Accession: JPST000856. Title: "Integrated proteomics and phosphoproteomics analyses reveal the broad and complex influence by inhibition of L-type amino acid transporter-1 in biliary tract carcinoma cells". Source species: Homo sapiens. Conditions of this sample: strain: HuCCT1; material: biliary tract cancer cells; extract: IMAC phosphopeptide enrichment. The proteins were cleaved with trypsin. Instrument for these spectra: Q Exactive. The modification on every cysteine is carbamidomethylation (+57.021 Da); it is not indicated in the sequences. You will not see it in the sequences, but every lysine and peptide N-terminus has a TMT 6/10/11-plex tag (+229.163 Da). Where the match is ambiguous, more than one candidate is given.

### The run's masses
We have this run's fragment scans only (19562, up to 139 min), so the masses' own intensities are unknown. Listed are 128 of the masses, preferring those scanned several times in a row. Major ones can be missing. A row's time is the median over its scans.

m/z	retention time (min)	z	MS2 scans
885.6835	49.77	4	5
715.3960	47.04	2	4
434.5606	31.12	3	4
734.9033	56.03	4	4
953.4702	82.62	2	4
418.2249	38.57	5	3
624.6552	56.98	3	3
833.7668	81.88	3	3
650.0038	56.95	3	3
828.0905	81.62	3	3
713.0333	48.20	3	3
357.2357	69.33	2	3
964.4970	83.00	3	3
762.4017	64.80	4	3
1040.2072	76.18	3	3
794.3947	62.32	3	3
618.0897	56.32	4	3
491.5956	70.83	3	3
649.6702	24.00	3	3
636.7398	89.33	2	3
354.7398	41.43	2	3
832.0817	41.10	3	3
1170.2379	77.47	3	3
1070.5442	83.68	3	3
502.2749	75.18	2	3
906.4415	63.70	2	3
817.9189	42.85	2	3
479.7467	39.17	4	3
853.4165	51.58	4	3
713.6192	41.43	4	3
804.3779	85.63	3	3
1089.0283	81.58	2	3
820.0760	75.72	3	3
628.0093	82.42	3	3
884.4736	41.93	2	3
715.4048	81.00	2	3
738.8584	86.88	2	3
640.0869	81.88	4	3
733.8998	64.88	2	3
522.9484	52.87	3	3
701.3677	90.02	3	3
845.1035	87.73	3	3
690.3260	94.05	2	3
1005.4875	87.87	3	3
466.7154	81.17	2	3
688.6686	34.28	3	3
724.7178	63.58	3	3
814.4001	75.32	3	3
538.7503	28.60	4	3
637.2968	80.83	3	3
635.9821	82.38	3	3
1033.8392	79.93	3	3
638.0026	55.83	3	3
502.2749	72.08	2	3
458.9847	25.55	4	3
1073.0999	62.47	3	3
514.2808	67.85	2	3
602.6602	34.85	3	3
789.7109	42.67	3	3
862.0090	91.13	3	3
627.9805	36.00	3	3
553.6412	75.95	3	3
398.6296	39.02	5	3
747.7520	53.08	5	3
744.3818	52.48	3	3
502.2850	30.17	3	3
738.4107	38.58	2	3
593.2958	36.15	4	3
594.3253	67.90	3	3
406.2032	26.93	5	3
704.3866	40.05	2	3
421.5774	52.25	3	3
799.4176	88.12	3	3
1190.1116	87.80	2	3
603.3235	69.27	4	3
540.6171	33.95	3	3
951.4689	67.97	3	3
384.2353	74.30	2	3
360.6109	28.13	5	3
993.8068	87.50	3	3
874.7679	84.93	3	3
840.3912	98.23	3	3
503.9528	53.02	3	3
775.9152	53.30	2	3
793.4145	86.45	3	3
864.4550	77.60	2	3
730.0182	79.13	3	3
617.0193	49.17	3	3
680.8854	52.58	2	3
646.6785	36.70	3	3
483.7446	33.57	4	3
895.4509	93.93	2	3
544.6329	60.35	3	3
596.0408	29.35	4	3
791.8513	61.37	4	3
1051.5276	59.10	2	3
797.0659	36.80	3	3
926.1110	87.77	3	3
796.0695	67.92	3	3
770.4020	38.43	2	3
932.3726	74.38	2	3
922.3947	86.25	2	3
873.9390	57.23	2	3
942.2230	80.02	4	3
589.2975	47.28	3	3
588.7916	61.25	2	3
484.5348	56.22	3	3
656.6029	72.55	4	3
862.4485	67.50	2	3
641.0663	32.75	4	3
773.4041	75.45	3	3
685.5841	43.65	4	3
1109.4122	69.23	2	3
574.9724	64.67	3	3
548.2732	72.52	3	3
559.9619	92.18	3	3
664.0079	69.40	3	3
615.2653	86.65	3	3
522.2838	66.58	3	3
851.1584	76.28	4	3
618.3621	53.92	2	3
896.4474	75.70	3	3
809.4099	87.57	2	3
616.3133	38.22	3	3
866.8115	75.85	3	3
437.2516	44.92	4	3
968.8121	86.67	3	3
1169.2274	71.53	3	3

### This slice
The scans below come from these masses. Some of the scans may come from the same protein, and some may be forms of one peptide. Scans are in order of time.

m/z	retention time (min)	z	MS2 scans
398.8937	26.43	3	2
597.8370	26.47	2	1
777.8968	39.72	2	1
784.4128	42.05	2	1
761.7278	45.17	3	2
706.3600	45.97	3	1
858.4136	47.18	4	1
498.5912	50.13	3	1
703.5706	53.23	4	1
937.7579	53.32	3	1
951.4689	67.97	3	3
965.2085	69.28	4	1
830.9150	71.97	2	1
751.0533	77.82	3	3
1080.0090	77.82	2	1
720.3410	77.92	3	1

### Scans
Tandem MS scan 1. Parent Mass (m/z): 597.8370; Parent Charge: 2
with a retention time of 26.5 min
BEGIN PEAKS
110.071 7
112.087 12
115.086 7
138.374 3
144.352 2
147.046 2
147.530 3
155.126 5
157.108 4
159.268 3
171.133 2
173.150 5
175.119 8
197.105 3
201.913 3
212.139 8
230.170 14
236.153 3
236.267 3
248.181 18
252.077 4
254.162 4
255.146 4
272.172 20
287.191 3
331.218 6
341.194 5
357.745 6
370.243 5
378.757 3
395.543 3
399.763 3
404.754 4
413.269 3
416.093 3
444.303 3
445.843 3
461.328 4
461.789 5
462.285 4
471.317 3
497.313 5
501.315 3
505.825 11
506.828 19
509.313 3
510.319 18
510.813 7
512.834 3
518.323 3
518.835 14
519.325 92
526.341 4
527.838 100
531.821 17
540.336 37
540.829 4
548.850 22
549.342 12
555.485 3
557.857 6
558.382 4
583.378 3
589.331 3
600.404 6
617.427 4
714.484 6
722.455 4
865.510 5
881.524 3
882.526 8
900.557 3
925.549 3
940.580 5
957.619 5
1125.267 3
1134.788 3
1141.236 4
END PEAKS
Hits:
1. TLRRS[+79.9663]PR 0.90
From: Remodeling and spacing factor 1 (RSF1, Q96T23)
Marked peaks:
immonium R-NH3 112.087
y1-H2O 157.108
y1 175.119
cleaved tag 230.170
y2-H2O 254.162
y2-NH3 255.146
y2 272.172
b1 331.218
y3-H3PO4 341.194
b4-NH3^2 370.243
b4^2 378.757
b5-H3PO4^2 413.269
b2 444.303
b6-H3PO4^2 461.789
precursor-H3PO4^2 548.850
b3-NH3 583.378
b3 600.404

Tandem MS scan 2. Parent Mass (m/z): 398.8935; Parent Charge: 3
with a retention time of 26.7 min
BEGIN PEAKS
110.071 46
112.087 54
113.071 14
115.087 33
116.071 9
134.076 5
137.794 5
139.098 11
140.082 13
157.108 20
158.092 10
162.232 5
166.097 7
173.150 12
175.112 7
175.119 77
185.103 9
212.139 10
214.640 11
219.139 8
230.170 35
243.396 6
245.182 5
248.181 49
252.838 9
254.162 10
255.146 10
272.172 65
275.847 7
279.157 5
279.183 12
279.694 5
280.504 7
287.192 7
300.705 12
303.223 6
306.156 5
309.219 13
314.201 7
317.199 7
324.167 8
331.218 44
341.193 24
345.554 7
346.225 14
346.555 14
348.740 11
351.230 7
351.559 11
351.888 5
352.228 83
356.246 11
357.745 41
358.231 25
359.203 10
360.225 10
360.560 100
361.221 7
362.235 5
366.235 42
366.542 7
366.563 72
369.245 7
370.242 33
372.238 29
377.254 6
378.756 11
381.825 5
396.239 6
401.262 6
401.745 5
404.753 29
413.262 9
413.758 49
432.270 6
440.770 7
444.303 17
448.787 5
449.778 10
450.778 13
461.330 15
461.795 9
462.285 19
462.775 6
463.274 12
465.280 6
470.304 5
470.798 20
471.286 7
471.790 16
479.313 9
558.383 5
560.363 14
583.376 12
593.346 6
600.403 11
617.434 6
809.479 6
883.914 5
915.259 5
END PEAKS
The same neutral mass as scan 1, at another charge and at about the same time. Recurring here: that scan's b1, b2, b3, b4^2, y1 and y2.
Hits:
1. TLRRS[+79.9663]PR 0.99
From: Remodeling and spacing factor 1 (RSF1, Q96T23)
Marked peaks:
immonium R-NH3 112.087
y1-H2O 157.108
y1-NH3 158.092
y1 175.119
cleaved tag 230.170
y2-H2O 254.162
y2-NH3 255.146
y2 272.172
b3^2 300.705
a1 303.223
b1 331.218
y3-H3PO4 341.193
precursor-H3PO4^3 366.235
b4-NH3^2 370.242
b4^2 378.756
b5-H3PO4^2 413.262
b2 444.303
b6-H3PO4^2 461.795
b3-NH3 583.376
b3 600.403

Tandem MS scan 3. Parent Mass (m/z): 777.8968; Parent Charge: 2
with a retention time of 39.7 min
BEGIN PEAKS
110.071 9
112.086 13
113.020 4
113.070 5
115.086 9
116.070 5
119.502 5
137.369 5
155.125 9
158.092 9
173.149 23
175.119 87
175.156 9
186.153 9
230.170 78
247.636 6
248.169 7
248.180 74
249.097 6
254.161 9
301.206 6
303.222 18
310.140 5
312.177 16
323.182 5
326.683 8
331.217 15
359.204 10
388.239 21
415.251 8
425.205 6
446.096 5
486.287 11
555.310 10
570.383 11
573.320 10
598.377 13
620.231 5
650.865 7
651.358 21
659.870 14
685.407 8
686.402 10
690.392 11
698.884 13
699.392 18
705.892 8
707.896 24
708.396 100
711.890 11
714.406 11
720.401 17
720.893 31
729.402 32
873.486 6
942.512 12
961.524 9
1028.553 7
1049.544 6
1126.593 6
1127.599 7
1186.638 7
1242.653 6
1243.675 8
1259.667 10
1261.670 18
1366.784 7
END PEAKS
Hits:
1. TGPLSTSSPS[+79.9663]RR 0.55
2. TGPLSTSS[+79.9663]PSRR 0.40
From: Structure-specific endonuclease subunit SLX4 (SLX4, Q8IY92)
Marked peaks, taking the likeliest candidate:
immonium R-NH3 112.086
y1-NH3 158.092
y1 175.119
cleaved tag 230.170
a1 303.222
b1 331.217
b2 388.239
a4 570.383
b4 598.377
b5 685.407
b7 873.486
b8-H2O 942.512
b10-H3PO4 1126.593
b10-H3PO4 isotope 1127.599

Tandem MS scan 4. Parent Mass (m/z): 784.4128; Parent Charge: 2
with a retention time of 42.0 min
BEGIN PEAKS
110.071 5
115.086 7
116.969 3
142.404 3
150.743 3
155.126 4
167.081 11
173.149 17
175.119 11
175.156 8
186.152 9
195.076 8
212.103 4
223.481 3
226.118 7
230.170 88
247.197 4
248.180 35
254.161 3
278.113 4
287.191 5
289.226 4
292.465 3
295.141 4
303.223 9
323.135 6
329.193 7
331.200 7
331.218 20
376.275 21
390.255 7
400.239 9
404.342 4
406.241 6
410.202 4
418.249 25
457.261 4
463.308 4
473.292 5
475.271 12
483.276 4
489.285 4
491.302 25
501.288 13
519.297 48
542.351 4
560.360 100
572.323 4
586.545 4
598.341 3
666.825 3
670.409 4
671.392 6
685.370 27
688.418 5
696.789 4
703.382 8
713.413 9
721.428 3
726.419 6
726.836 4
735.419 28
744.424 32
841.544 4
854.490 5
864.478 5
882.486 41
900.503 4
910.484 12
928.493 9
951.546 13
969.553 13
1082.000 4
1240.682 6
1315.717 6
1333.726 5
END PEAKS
Hits:
1. TSTPS[+79.9663]PQPSK 0.95
From: Structural maintenance of chromosomes protein 5 (SMC5, Q8IY18)
Marked peaks:
internal PQ 226.118
cleaved tag 230.170
a1 303.223
b1 331.218
y1 376.275
a2 390.255
b2-H2O 400.239
internal PQPS 410.202
b2 418.249
y2 463.308
a3 491.302
b3-H2O 501.288
b3 519.297
y3-H2O 542.351
y3 560.360
b4-H2O 598.341
y4-H2O 670.409
y4-NH3 671.392
b5-H3PO4 685.370
y4 688.418
precursor-H3PO4^2 735.419
y6-H3PO4 854.490
b7-H3PO4 910.484
y7-H3PO4 951.546

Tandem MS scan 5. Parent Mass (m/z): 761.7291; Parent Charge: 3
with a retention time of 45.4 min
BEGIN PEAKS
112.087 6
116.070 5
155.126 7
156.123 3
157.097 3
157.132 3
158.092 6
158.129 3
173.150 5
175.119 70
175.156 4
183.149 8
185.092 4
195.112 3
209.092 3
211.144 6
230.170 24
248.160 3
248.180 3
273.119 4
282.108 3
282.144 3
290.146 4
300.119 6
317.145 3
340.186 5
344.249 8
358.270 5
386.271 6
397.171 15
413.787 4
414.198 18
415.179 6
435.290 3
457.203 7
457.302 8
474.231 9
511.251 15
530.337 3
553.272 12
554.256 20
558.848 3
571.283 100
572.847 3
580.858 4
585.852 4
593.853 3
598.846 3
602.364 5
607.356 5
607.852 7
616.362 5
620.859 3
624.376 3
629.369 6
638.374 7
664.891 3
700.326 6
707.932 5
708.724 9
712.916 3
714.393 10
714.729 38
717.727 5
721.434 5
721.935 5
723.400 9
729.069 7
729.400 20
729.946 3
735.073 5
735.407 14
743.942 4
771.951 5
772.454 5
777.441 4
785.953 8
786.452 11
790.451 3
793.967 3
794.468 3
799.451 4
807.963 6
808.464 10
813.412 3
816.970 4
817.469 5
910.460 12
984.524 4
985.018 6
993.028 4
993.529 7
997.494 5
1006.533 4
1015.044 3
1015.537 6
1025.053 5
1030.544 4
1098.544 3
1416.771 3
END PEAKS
Hits:
1. RKT[+79.9663]SSSTSPLEPPSDR 0.90
2. RKTS[+79.9663]SSTSPLEPPSDR 0.10
From: InaD-like protein (PATJ, Q8NI35)
Marked peaks, taking the likeliest candidate:
immonium R-NH3 112.087
y1-NH3 158.092
y1 175.119
cleaved tag 230.170
y2-NH3 273.119
internal PSD-H2O 282.108
internal PPS 282.144
y2 290.146
internal PSD 300.119
internal PLE 340.186
b1 386.271
internal PPSD 397.171
b3-H3PO4^2 413.787
y4-NH3 457.203
b4-H3PO4^2 457.302
y4 474.231
y5-H2O 553.272
y5-NH3 554.256
y5 571.283
b8-H3PO4^2 638.374
y6 700.326
precursor-H3PO4^3 729.069
b11-H3PO4^2 807.963
b11-H3PO4^2 isotope 808.464
y7 813.412
y8 910.460
y9 997.494
y10 1098.544

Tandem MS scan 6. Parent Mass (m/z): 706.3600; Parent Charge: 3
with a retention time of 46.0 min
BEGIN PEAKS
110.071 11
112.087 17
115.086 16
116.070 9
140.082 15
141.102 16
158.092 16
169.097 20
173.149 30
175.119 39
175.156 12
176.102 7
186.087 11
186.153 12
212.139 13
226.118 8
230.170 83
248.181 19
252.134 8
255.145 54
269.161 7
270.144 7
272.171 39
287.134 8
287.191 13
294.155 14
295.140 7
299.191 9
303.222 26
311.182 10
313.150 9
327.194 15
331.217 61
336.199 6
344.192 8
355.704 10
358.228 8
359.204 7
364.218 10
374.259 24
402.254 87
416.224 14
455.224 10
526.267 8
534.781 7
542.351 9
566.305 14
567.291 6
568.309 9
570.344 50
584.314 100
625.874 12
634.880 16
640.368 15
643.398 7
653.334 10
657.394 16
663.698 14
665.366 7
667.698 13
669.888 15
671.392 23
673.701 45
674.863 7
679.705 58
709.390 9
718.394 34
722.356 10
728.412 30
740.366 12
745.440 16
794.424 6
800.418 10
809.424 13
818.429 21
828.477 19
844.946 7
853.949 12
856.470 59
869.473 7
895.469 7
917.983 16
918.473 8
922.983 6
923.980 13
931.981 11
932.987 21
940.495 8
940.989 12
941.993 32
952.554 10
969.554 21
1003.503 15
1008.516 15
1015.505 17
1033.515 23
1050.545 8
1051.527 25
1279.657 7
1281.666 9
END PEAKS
Hits:
1. TAPATGQLPGRSS[+79.9663]PAGSPR 0.95
From: Serine/threonine-protein kinase PAK 6 (PAK6, Q9NQU5)
Marked peaks:
immonium R-NH3 112.087
internal AP-CO 141.102
y1-NH3 158.092
internal AP 169.097
y1 175.119
internal GQ 186.087
internal PAG 226.118
cleaved tag 230.170
internal PAT-H2O 252.134
y2-NH3 255.145
internal PAT 270.144
y2 272.171
internal TGQ 287.134
a1 303.222
internal PGR 311.182
internal PAGS 313.150
b1 331.217
y3 359.204
a2 374.259
b2 402.254
y4 416.224
internal PATGQ 455.224
a4 542.351
y6-H2O 566.305
y6-NH3 567.291
internal PATGQL 568.309
b4 570.344
y6 584.314
b11^2 640.368
a5 643.398
y7-H3PO4 653.334
b5 671.392
precursor-H3PO4^3 673.701
y14-H3PO4^2 674.863
b13-H3PO4^2 718.394
b6 728.412
y8-H3PO4 740.366
y17-H3PO4^2 809.424
a7 828.477
y18-H3PO4^2 844.946
b7 856.470
b8 969.554
y11-H3PO4 1050.545

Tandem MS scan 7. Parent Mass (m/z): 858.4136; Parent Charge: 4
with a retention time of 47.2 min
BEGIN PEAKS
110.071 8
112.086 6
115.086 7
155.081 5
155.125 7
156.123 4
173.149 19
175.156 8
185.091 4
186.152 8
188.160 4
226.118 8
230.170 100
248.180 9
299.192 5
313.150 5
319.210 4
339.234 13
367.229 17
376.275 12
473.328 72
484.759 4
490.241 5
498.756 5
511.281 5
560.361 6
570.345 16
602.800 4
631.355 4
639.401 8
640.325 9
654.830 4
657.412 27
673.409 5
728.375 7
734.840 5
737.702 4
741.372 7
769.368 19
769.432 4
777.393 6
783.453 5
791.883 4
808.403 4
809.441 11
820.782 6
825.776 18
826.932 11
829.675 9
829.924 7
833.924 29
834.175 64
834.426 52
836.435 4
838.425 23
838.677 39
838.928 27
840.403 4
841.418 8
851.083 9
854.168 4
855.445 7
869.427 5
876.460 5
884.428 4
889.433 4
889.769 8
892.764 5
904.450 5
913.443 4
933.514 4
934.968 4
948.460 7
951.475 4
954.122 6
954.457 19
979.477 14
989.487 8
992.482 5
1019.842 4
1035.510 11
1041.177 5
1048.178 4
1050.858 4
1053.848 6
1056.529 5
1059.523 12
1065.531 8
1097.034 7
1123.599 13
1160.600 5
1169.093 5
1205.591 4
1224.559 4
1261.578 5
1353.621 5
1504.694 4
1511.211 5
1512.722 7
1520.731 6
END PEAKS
Hits:
1. HGSEEARPQSCLVGSATGRPGGEGS[+79.9663]PSPK 0.98
From: Serine/threonine-protein kinase PAK 6 (PAK6, Q9NQU5)
Marked peaks:
immonium H 110.071
immonium R-NH3 112.086
cleaved tag 230.170
internal PQS 313.150
a1 339.234
b1 367.229
y1 376.275
y2 473.328
b7^2 498.756
b3 511.281
y3 560.361
b9-NH3^2 602.800
y4-H2O 639.401
b4 640.325
b10^2 654.830
y4 657.412
b11^2 734.840
a5 741.372
b5 769.368
y6-H3PO4 783.453
y16-H3PO4^2 826.932
precursor-H3PO4^4 833.924
precursor-H3PO4^4 isotope 834.175
precursor-H3PO4^4 2nd isotope 834.426
b6 840.403
precursor-NH3^4 854.168
b14^2 869.427
y17-H3PO4^2 876.460
b16^2 948.460
b7-NH3 979.477
y20-H3PO4^2 1056.529
b19-NH3^2 1097.034
y10-H3PO4 1123.599
y22-H3PO4^2 1169.093

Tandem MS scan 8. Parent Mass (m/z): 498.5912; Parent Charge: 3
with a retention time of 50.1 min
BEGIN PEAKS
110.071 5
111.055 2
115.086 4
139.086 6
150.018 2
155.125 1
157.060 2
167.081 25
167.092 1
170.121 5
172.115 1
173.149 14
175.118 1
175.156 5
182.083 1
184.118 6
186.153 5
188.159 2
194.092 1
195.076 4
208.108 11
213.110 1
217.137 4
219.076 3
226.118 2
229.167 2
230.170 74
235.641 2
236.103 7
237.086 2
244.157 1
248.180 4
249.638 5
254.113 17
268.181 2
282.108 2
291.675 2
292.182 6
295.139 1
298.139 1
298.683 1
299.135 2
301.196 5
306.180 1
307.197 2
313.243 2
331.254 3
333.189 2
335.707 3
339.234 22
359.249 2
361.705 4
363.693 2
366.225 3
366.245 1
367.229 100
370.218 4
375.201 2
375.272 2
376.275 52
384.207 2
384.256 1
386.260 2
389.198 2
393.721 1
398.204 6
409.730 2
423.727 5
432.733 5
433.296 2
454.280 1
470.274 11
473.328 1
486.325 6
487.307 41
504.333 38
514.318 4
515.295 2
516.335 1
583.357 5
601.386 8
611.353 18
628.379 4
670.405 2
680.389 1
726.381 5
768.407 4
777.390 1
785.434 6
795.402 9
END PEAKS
Hits:
1. HMLDS[+79.9663]PQK 0.99
From: SMC5-SMC6 complex localization factor protein 2 (SLF2, Q8IX21)
Marked peaks:
immonium H 110.071
b1^2 184.118
internal PQ 226.118
cleaved tag 230.170
y2-NH3^2 244.157
b2^2 249.638
y5^3 295.139
y3^2 301.196
b3^2 306.180
y4-H3PO4^2 335.707
a1 339.234
y1-NH3 359.249
b4^2 363.693
b1 367.229
y1 376.275
b5-H3PO4^2 398.204
a2 470.274
y2-H2O 486.325
y2-NH3 487.307
y2 504.333
a3 583.357
y3 601.386
b3 611.353
y4-H3PO4 670.405
b4 726.381
y5-H3PO4 785.434
b5-H3PO4 795.402

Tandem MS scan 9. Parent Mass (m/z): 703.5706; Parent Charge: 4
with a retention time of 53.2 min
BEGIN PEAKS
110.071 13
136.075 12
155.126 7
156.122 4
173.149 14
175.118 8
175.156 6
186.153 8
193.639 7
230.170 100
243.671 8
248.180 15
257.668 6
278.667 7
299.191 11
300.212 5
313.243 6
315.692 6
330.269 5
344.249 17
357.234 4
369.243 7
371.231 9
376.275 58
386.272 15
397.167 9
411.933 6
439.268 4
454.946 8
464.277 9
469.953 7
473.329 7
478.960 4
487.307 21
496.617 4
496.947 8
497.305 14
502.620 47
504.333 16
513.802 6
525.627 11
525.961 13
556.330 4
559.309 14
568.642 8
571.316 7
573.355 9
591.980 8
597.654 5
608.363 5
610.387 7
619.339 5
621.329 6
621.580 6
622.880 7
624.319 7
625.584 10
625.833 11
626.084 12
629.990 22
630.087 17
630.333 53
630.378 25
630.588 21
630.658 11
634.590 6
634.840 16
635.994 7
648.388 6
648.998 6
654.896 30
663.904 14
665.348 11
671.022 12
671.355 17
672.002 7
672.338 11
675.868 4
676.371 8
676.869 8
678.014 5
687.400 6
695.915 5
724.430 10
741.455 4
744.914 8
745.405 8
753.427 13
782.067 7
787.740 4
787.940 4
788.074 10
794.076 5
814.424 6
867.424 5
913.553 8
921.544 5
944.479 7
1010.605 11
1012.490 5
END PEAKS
Hits:
1. RQINYKEDS[+79.9663]ES[+79.9663]DGS[+79.9663]QK 0.98
From: Remodeling and spacing factor 1 (RSF1, Q96T23)
Marked peaks:
immonium Y 136.075
b1^2 193.639
cleaved tag 230.170
b2^2 257.668
y4-H3PO4^2 315.692
b4^2 371.231
y1 376.275
b1 386.272
b7^3 464.277
y2-NH3 487.307
b2-NH3 497.305
b8^3 502.620
y2 504.333
y3-H3PO4 573.355
b3-NH3 610.387
b6-NH3^2 622.880
y4-H3PO4 630.378
b7-NH3^2 687.400
b7^2 695.915
b4-NH3 724.430
b4 741.455
b8-NH3^2 744.914
y5-H3PO4 745.405
b8^2 753.427
b9-H3PO4^2 787.940

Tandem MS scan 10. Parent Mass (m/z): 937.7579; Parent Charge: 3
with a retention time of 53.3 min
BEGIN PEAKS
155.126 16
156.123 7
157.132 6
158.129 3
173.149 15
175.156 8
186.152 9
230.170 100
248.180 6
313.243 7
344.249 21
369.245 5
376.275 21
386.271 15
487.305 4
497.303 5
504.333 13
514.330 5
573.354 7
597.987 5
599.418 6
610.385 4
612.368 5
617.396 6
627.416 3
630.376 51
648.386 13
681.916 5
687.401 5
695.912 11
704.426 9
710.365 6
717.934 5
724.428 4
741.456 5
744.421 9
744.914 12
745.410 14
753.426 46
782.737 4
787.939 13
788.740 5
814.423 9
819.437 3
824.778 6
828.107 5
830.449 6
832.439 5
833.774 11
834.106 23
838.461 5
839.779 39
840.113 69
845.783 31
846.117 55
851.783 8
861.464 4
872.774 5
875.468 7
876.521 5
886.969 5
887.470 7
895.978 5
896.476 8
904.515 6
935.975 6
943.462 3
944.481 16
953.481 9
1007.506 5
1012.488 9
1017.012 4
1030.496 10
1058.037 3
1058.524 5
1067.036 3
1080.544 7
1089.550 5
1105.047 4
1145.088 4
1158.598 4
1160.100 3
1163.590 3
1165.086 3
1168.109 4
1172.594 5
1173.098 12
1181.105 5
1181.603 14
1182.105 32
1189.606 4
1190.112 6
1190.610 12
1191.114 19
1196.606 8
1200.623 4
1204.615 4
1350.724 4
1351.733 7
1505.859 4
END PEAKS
The same neutral mass as scan 9, at another charge and at about the same time. Recurring here: that scan's b1, b4, b7^2, b8^2, y1 and y2.
Hits:
1. RQINYKEDS[+79.9663]ES[+79.9663]DGS[+79.9663]QK 0.98
From: Remodeling and spacing factor 1 (RSF1, Q96T23)
Marked peaks:
cleaved tag 230.170
y1 376.275
b1 386.271
y2-NH3 487.305
b2-NH3 497.303
y2 504.333
b2 514.330
y3-H3PO4 573.354
a3 599.418
b3-NH3 610.385
b3 627.416
y4-H3PO4 630.376
b7-NH3^2 687.401
b7^2 695.912
b4-NH3 724.428
b4 741.456
b8-H2O^2 744.421
b8-NH3^2 744.914
y5-H3PO4 745.410
b8^2 753.426
b9-H3PO4^2 787.939
a5 876.521
b5 904.515
b8 1505.859

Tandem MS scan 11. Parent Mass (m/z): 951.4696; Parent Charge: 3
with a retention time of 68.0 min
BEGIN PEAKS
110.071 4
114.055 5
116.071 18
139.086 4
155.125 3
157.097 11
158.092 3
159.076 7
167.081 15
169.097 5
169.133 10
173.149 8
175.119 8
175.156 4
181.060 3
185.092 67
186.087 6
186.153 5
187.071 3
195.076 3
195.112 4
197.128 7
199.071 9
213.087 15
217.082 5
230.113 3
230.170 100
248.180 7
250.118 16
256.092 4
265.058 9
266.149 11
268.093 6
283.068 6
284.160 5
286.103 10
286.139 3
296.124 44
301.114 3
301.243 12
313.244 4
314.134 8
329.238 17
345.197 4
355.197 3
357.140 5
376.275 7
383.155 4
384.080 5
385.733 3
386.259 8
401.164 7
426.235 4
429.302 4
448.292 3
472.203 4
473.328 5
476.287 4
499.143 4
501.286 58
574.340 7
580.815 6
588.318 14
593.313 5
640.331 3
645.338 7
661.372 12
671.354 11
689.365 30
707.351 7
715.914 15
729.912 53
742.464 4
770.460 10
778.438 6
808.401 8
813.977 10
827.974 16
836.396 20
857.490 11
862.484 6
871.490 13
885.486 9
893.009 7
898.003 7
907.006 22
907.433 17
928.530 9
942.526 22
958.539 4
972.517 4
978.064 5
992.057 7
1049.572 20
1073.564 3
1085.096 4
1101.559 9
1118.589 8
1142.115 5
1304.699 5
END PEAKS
Hits:
1. VGDSTPVSEKPVSAAVDANASES[+79.9663]P 0.99
From: Golgi reassembly-stacking protein 2 (GORASP2, Q9H8Y8)
Marked peaks:
y1 116.071
internal AN-CO 158.092
internal SA 159.076
internal PV-CO 169.133
y2-H3PO4 185.092
internal AN 186.087
internal DA 187.071
internal PV 197.128
internal SE-H2O 199.071
internal SE 217.082
internal SAA 230.113
cleaved tag 230.170
y2-H2O 265.058
internal PVS-H2O 266.149
y2 283.068
internal PVS 284.160
internal STP 286.139
internal DAN 301.114
a1 301.243
y3-H3PO4 314.134
b1 329.238
internal PVSA 355.197
internal SES[+79.9663] 384.080
b2 386.259
y4-H3PO4 401.164
internal PVSAA 426.235
y5-H3PO4 472.203
y4 499.143
b3 501.286
internal SEK 574.340
b4 588.318
a5 661.372
b5-H2O 671.354
b5 689.365
b10^2 729.912
internal PVSEK 770.460
b11^2 778.438
b12^2 827.974
a7 857.490
b13-H2O^2 862.484
b13^2 871.490
b7 885.486
b14-H2O^2 898.003
b14^2 907.006
b15^2 942.526
b8 972.517
b16^2 992.057
b17^2 1049.572
a9 1073.564
b18^2 1085.096
b9 1101.559
b19^2 1142.115

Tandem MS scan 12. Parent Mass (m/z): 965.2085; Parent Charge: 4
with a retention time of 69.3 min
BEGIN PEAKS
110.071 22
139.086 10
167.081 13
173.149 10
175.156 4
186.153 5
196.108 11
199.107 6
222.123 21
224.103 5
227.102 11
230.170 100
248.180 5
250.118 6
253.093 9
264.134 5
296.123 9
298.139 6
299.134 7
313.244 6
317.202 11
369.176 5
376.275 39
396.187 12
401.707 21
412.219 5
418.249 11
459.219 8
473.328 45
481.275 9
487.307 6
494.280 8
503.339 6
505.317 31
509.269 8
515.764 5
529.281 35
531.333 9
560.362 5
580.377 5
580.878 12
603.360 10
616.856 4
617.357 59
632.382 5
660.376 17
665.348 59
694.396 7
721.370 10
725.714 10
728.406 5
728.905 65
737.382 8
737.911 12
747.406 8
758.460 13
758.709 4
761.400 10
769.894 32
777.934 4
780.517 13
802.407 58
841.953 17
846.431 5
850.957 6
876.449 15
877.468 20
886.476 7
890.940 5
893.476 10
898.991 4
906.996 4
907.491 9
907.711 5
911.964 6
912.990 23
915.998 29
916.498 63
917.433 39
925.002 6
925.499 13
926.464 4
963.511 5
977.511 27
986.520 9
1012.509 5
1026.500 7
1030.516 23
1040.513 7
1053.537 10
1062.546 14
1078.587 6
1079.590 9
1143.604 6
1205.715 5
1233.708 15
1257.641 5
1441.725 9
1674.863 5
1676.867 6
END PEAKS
Hits:
1. STLESEKPGS[+79.9663]PEAAETS[+79.9663]PPSNIIDHCEK 0.85
2. STLESEKPGS[+79.9663]PEAAET[+79.9663]SPPSNIIDHCEK 0.15
From: Remodeling and spacing factor 1 (RSF1, Q96T23)
Marked peaks, taking the likeliest candidate:
immonium H 110.071
internal PE-CO 199.107
internal PE 227.102
cleaved tag 230.170
internal DH 253.093
internal PEA 298.139
internal PSN 299.134
b1 317.202
internal PEAA 369.176
y1 376.275
internal PPSN 396.187
y4^2 401.707
internal PSNI 412.219
b2 418.249
y5^2 459.219
y2-H2O 487.307
a3 503.339
y2 505.317
internal PPSNI 509.269
y6^2 515.764
b3 531.333
b7^2 617.357
a4 632.382
b4 660.376
y3 665.348
b9^2 694.396
y10^2 721.370
b10-H3PO4^2 728.905
b5 747.406
y11^2 769.894
y4 802.407
b12-H3PO4^2 841.953
b6 876.449
b13-H3PO4^2 877.468
b12^2 890.940
b14-H3PO4^2 912.990
y5 917.433
b13^2 926.464
b15-H3PO4^2 977.511
y6-H2O 1012.509
b15^2 1026.500
y6 1030.516
y7 1143.604
a7 1205.715
b7 1233.708
y8 1257.641
y10 1441.725

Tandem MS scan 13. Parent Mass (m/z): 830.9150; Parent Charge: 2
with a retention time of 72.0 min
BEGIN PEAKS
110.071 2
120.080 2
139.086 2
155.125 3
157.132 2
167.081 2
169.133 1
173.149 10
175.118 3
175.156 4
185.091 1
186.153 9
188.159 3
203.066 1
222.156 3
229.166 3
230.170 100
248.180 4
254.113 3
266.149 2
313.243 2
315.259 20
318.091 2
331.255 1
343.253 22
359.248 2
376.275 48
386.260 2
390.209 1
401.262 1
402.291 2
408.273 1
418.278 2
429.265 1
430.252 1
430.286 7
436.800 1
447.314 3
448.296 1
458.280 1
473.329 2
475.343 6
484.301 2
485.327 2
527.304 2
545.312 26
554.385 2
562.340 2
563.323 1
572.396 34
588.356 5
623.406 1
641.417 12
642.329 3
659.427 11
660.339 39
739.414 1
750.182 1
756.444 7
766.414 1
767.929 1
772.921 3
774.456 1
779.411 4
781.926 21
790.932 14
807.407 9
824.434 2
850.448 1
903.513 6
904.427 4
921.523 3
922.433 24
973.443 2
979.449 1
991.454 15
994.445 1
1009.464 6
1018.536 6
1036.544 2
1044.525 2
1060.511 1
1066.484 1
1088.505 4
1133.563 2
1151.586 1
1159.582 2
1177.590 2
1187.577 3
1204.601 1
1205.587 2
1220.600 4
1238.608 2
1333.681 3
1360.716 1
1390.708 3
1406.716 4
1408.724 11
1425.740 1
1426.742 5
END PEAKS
Hits:
1. LSDDFDS[+79.9663]PVK 0.99
From: Remodeling and spacing factor 1 (RSF1, Q96T23)
Marked peaks:
immonium F 120.080
internal SD 203.066
cleaved tag 230.170
a1 315.259
internal SDD 318.091
b1 343.253
y1-NH3 359.248
y1 376.275
a2 402.291
b2 430.286
y2 475.343
b3-H2O 527.304
b3 545.312
y3-H2O 554.385
y3 572.396
y4-H3PO4 641.417
b4-H2O 642.329
b4 660.339
y5-H3PO4 756.444
a5 779.411
precursor-H3PO4^2 781.926
b5 807.407
y6-H3PO4 903.513
b6-H2O 904.427
b6 922.433
b7-H3PO4 991.454
y7-H3PO4 1018.536
b8-H3PO4 1088.505
y8-H3PO4 1133.563
b9-H3PO4 1187.577
y9-H3PO4 1220.600

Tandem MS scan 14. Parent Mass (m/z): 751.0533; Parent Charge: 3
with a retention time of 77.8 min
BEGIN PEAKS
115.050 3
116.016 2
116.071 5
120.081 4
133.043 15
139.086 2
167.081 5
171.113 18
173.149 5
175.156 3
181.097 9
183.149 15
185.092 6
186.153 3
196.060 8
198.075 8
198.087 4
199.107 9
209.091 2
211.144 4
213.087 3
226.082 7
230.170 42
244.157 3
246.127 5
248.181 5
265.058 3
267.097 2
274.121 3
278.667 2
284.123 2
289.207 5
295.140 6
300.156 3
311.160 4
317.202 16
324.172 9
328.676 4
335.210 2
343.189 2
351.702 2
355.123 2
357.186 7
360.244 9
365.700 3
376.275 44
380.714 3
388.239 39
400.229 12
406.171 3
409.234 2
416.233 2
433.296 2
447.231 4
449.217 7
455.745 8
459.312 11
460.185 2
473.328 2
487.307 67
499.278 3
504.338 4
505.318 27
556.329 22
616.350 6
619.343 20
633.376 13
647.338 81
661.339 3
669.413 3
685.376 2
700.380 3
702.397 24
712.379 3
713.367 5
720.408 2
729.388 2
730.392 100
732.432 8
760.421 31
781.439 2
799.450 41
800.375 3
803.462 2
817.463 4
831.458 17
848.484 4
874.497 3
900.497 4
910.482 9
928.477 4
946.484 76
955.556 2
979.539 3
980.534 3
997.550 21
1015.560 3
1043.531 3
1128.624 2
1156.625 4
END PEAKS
Hits:
1. SAVCIADPLPTPS[+79.9663]QEK 0.98
From: Ribonucleases P/MRP protein subunit POP1 (POP1, Q99575)
Marked peaks:
immonium C(cam) 133.043
internal AV 171.113
internal PT-H2O 181.097
internal PL-CO 183.149
internal DP-CO 185.092
internal PT 199.107
internal PL 211.144
internal DP 213.087
cleaved tag 230.170
y2-H2O^2 244.157
internal CI-CO 246.127
internal PS[+79.9663] 265.058
internal CI 274.121
internal ADP 284.123
a1 289.207
internal IAD 300.156
b1 317.202
y4-H3PO4^2 351.702
a2 360.244
y1 376.275
b2 388.239
y5-H3PO4^2 400.229
y5^2 449.217
a3 459.312
internal CIAD 460.185
b3 487.307
y7-H3PO4^2 499.278
y2 505.318
y3-NH3 616.350
a4 619.343
y3 633.376
b4 647.338
y4-H3PO4 702.397
b5 760.421
y5-H3PO4 799.450
y4 800.375
a6 803.462
b6 831.458
y6-H3PO4 900.497
b7-H2O 928.477
b7 946.484
y7-H3PO4 997.550
b8 1043.531
a9 1128.624
b9 1156.625

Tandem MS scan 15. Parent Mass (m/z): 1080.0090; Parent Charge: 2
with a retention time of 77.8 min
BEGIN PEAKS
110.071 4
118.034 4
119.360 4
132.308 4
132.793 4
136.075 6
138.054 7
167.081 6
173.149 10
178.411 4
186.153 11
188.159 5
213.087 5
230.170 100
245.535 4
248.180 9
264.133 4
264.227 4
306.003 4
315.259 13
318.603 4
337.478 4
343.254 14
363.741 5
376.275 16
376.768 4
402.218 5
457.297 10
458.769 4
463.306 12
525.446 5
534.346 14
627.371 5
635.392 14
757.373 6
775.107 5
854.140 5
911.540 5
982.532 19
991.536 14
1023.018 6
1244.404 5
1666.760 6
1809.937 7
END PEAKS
Hits:
1. INS[+79.9663]DDS[+79.9663]NLYLTASK 0.95
From: Ras-related protein Rab-34 (RAB34, Q9BZG1)
Marked peaks:
immonium Y 136.075
cleaved tag 230.170
a1 315.259
b1 343.254
y1 376.275
b2 457.297
y2 463.306
y3 534.346
y4 635.392
y6 911.540

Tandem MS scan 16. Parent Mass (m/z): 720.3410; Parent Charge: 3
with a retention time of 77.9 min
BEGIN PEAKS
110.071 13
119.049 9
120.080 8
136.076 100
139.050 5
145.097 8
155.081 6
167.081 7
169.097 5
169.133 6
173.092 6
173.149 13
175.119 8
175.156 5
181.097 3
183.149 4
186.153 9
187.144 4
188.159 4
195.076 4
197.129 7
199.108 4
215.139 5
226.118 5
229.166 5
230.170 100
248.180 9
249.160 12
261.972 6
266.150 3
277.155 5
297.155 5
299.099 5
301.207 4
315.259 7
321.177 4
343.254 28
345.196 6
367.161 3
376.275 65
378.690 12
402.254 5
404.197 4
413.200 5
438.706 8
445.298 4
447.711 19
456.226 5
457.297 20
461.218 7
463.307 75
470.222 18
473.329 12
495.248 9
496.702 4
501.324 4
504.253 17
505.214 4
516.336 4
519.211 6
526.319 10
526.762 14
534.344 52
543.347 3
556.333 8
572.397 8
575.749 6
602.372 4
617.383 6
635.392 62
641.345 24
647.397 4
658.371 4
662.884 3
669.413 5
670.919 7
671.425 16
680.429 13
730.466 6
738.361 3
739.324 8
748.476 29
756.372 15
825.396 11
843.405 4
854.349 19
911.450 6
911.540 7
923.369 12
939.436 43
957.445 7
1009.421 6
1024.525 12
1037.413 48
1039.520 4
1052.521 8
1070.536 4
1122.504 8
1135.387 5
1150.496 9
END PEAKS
Same neutral mass as scan 15, in a different charge state and at about the same time. The peaks in common include that scan's b1, b2, y1, y2, y3, y4 and y6.
Hits:
1. INS[+79.9663]DDS[+79.9663]NLYLTASK 0.99
From: Ras-related protein Rab-34 (RAB34, Q9BZG1)
Marked peaks:
immonium Y 136.076
internal TA-CO 145.097
internal TA-H2O 155.081
internal TA 173.092
internal LT-CO 187.144
internal LT-H2O 197.129
internal LT 215.139
cleaved tag 230.170
internal LY-CO 249.160
internal LY 277.155
a1 315.259
b1 343.254
y1 376.275
y2-H2O 445.298
b2 457.297
y2 463.307
y3-H2O 516.336
b3-H3PO4 526.319
y3 534.344
y4-H2O 617.383
y4 635.392
b4-H3PO4 641.345
y5-H2O 730.466
b4 739.324
y5 748.476
b5-H3PO4 756.372
b5 854.349
y6 911.540
b6-H3PO4 923.369
b7-H3PO4 1037.413
b7 1135.387
b8-H3PO4 1150.496

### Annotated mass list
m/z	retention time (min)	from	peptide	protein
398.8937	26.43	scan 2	TLRRS[+79.9663]PR	RSF1
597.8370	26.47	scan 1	TLRRS[+79.9663]PR	RSF1
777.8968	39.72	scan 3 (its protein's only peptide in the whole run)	TGPLSTSSPS[+79.9663]RR (site uncertain)	SLX4 (rests on one peptide)
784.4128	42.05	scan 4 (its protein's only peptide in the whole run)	TSTPS[+79.9663]PQPSK	SMC5 (rests on one peptide)
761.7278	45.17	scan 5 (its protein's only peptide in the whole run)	RKT[+79.9663]SSSTSPLEPPSDR (site uncertain)	PATJ (rests on one peptide)
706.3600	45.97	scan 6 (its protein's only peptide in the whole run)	TAPATGQLPGRSS[+79.9663]PAGSPR	PAK6 (rests on one peptide)
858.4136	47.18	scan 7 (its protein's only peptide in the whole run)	HGSEEARPQSCLVGSATGRPGGEGS[+79.9663]PSPK	PAK6 (rests on one peptide)
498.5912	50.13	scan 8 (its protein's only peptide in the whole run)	HMLDS[+79.9663]PQK	SLF2 (rests on one peptide)
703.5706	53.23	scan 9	RQINYKEDS[+79.9663]ES[+79.9663]DGS[+79.9663]QK	RSF1
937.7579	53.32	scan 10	RQINYKEDS[+79.9663]ES[+79.9663]DGS[+79.9663]QK	RSF1
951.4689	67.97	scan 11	VGDSTPVSEKPVSAAVDANASES[+79.9663]P	GORASP2
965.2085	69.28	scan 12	STLESEKPGS[+79.9663]PEAAETS[+79.9663]PPSNIIDHCEK (site uncertain)	RSF1
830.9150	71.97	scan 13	LSDDFDS[+79.9663]PVK	RSF1
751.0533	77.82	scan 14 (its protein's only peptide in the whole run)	SAVCIADPLPTPS[+79.9663]QEK	POP1 (rests on one peptide)
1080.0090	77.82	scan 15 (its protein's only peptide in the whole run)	INS[+79.9663]DDS[+79.9663]NLYLTASK	RAB34 (rests on one peptide)
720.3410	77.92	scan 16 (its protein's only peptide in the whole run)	INS[+79.9663]DDS[+79.9663]NLYLTASK	RAB34 (rests on one peptide)

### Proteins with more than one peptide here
- Scans 1, 2, 9, 10, 12 and 13: 4 peptides of Remodeling and spacing factor 1 (RSF1, Q96T23). These scans cover residues 391-400, 613-640, 774-780 and 1213-1228 of its 1441 residues.
- Scans 6 and 7: 2 peptides of Serine/threonine-protein kinase PAK 6 (PAK6, Q9NQU5). These scans cover residues 222-250 and 335-353 of its 681 residues.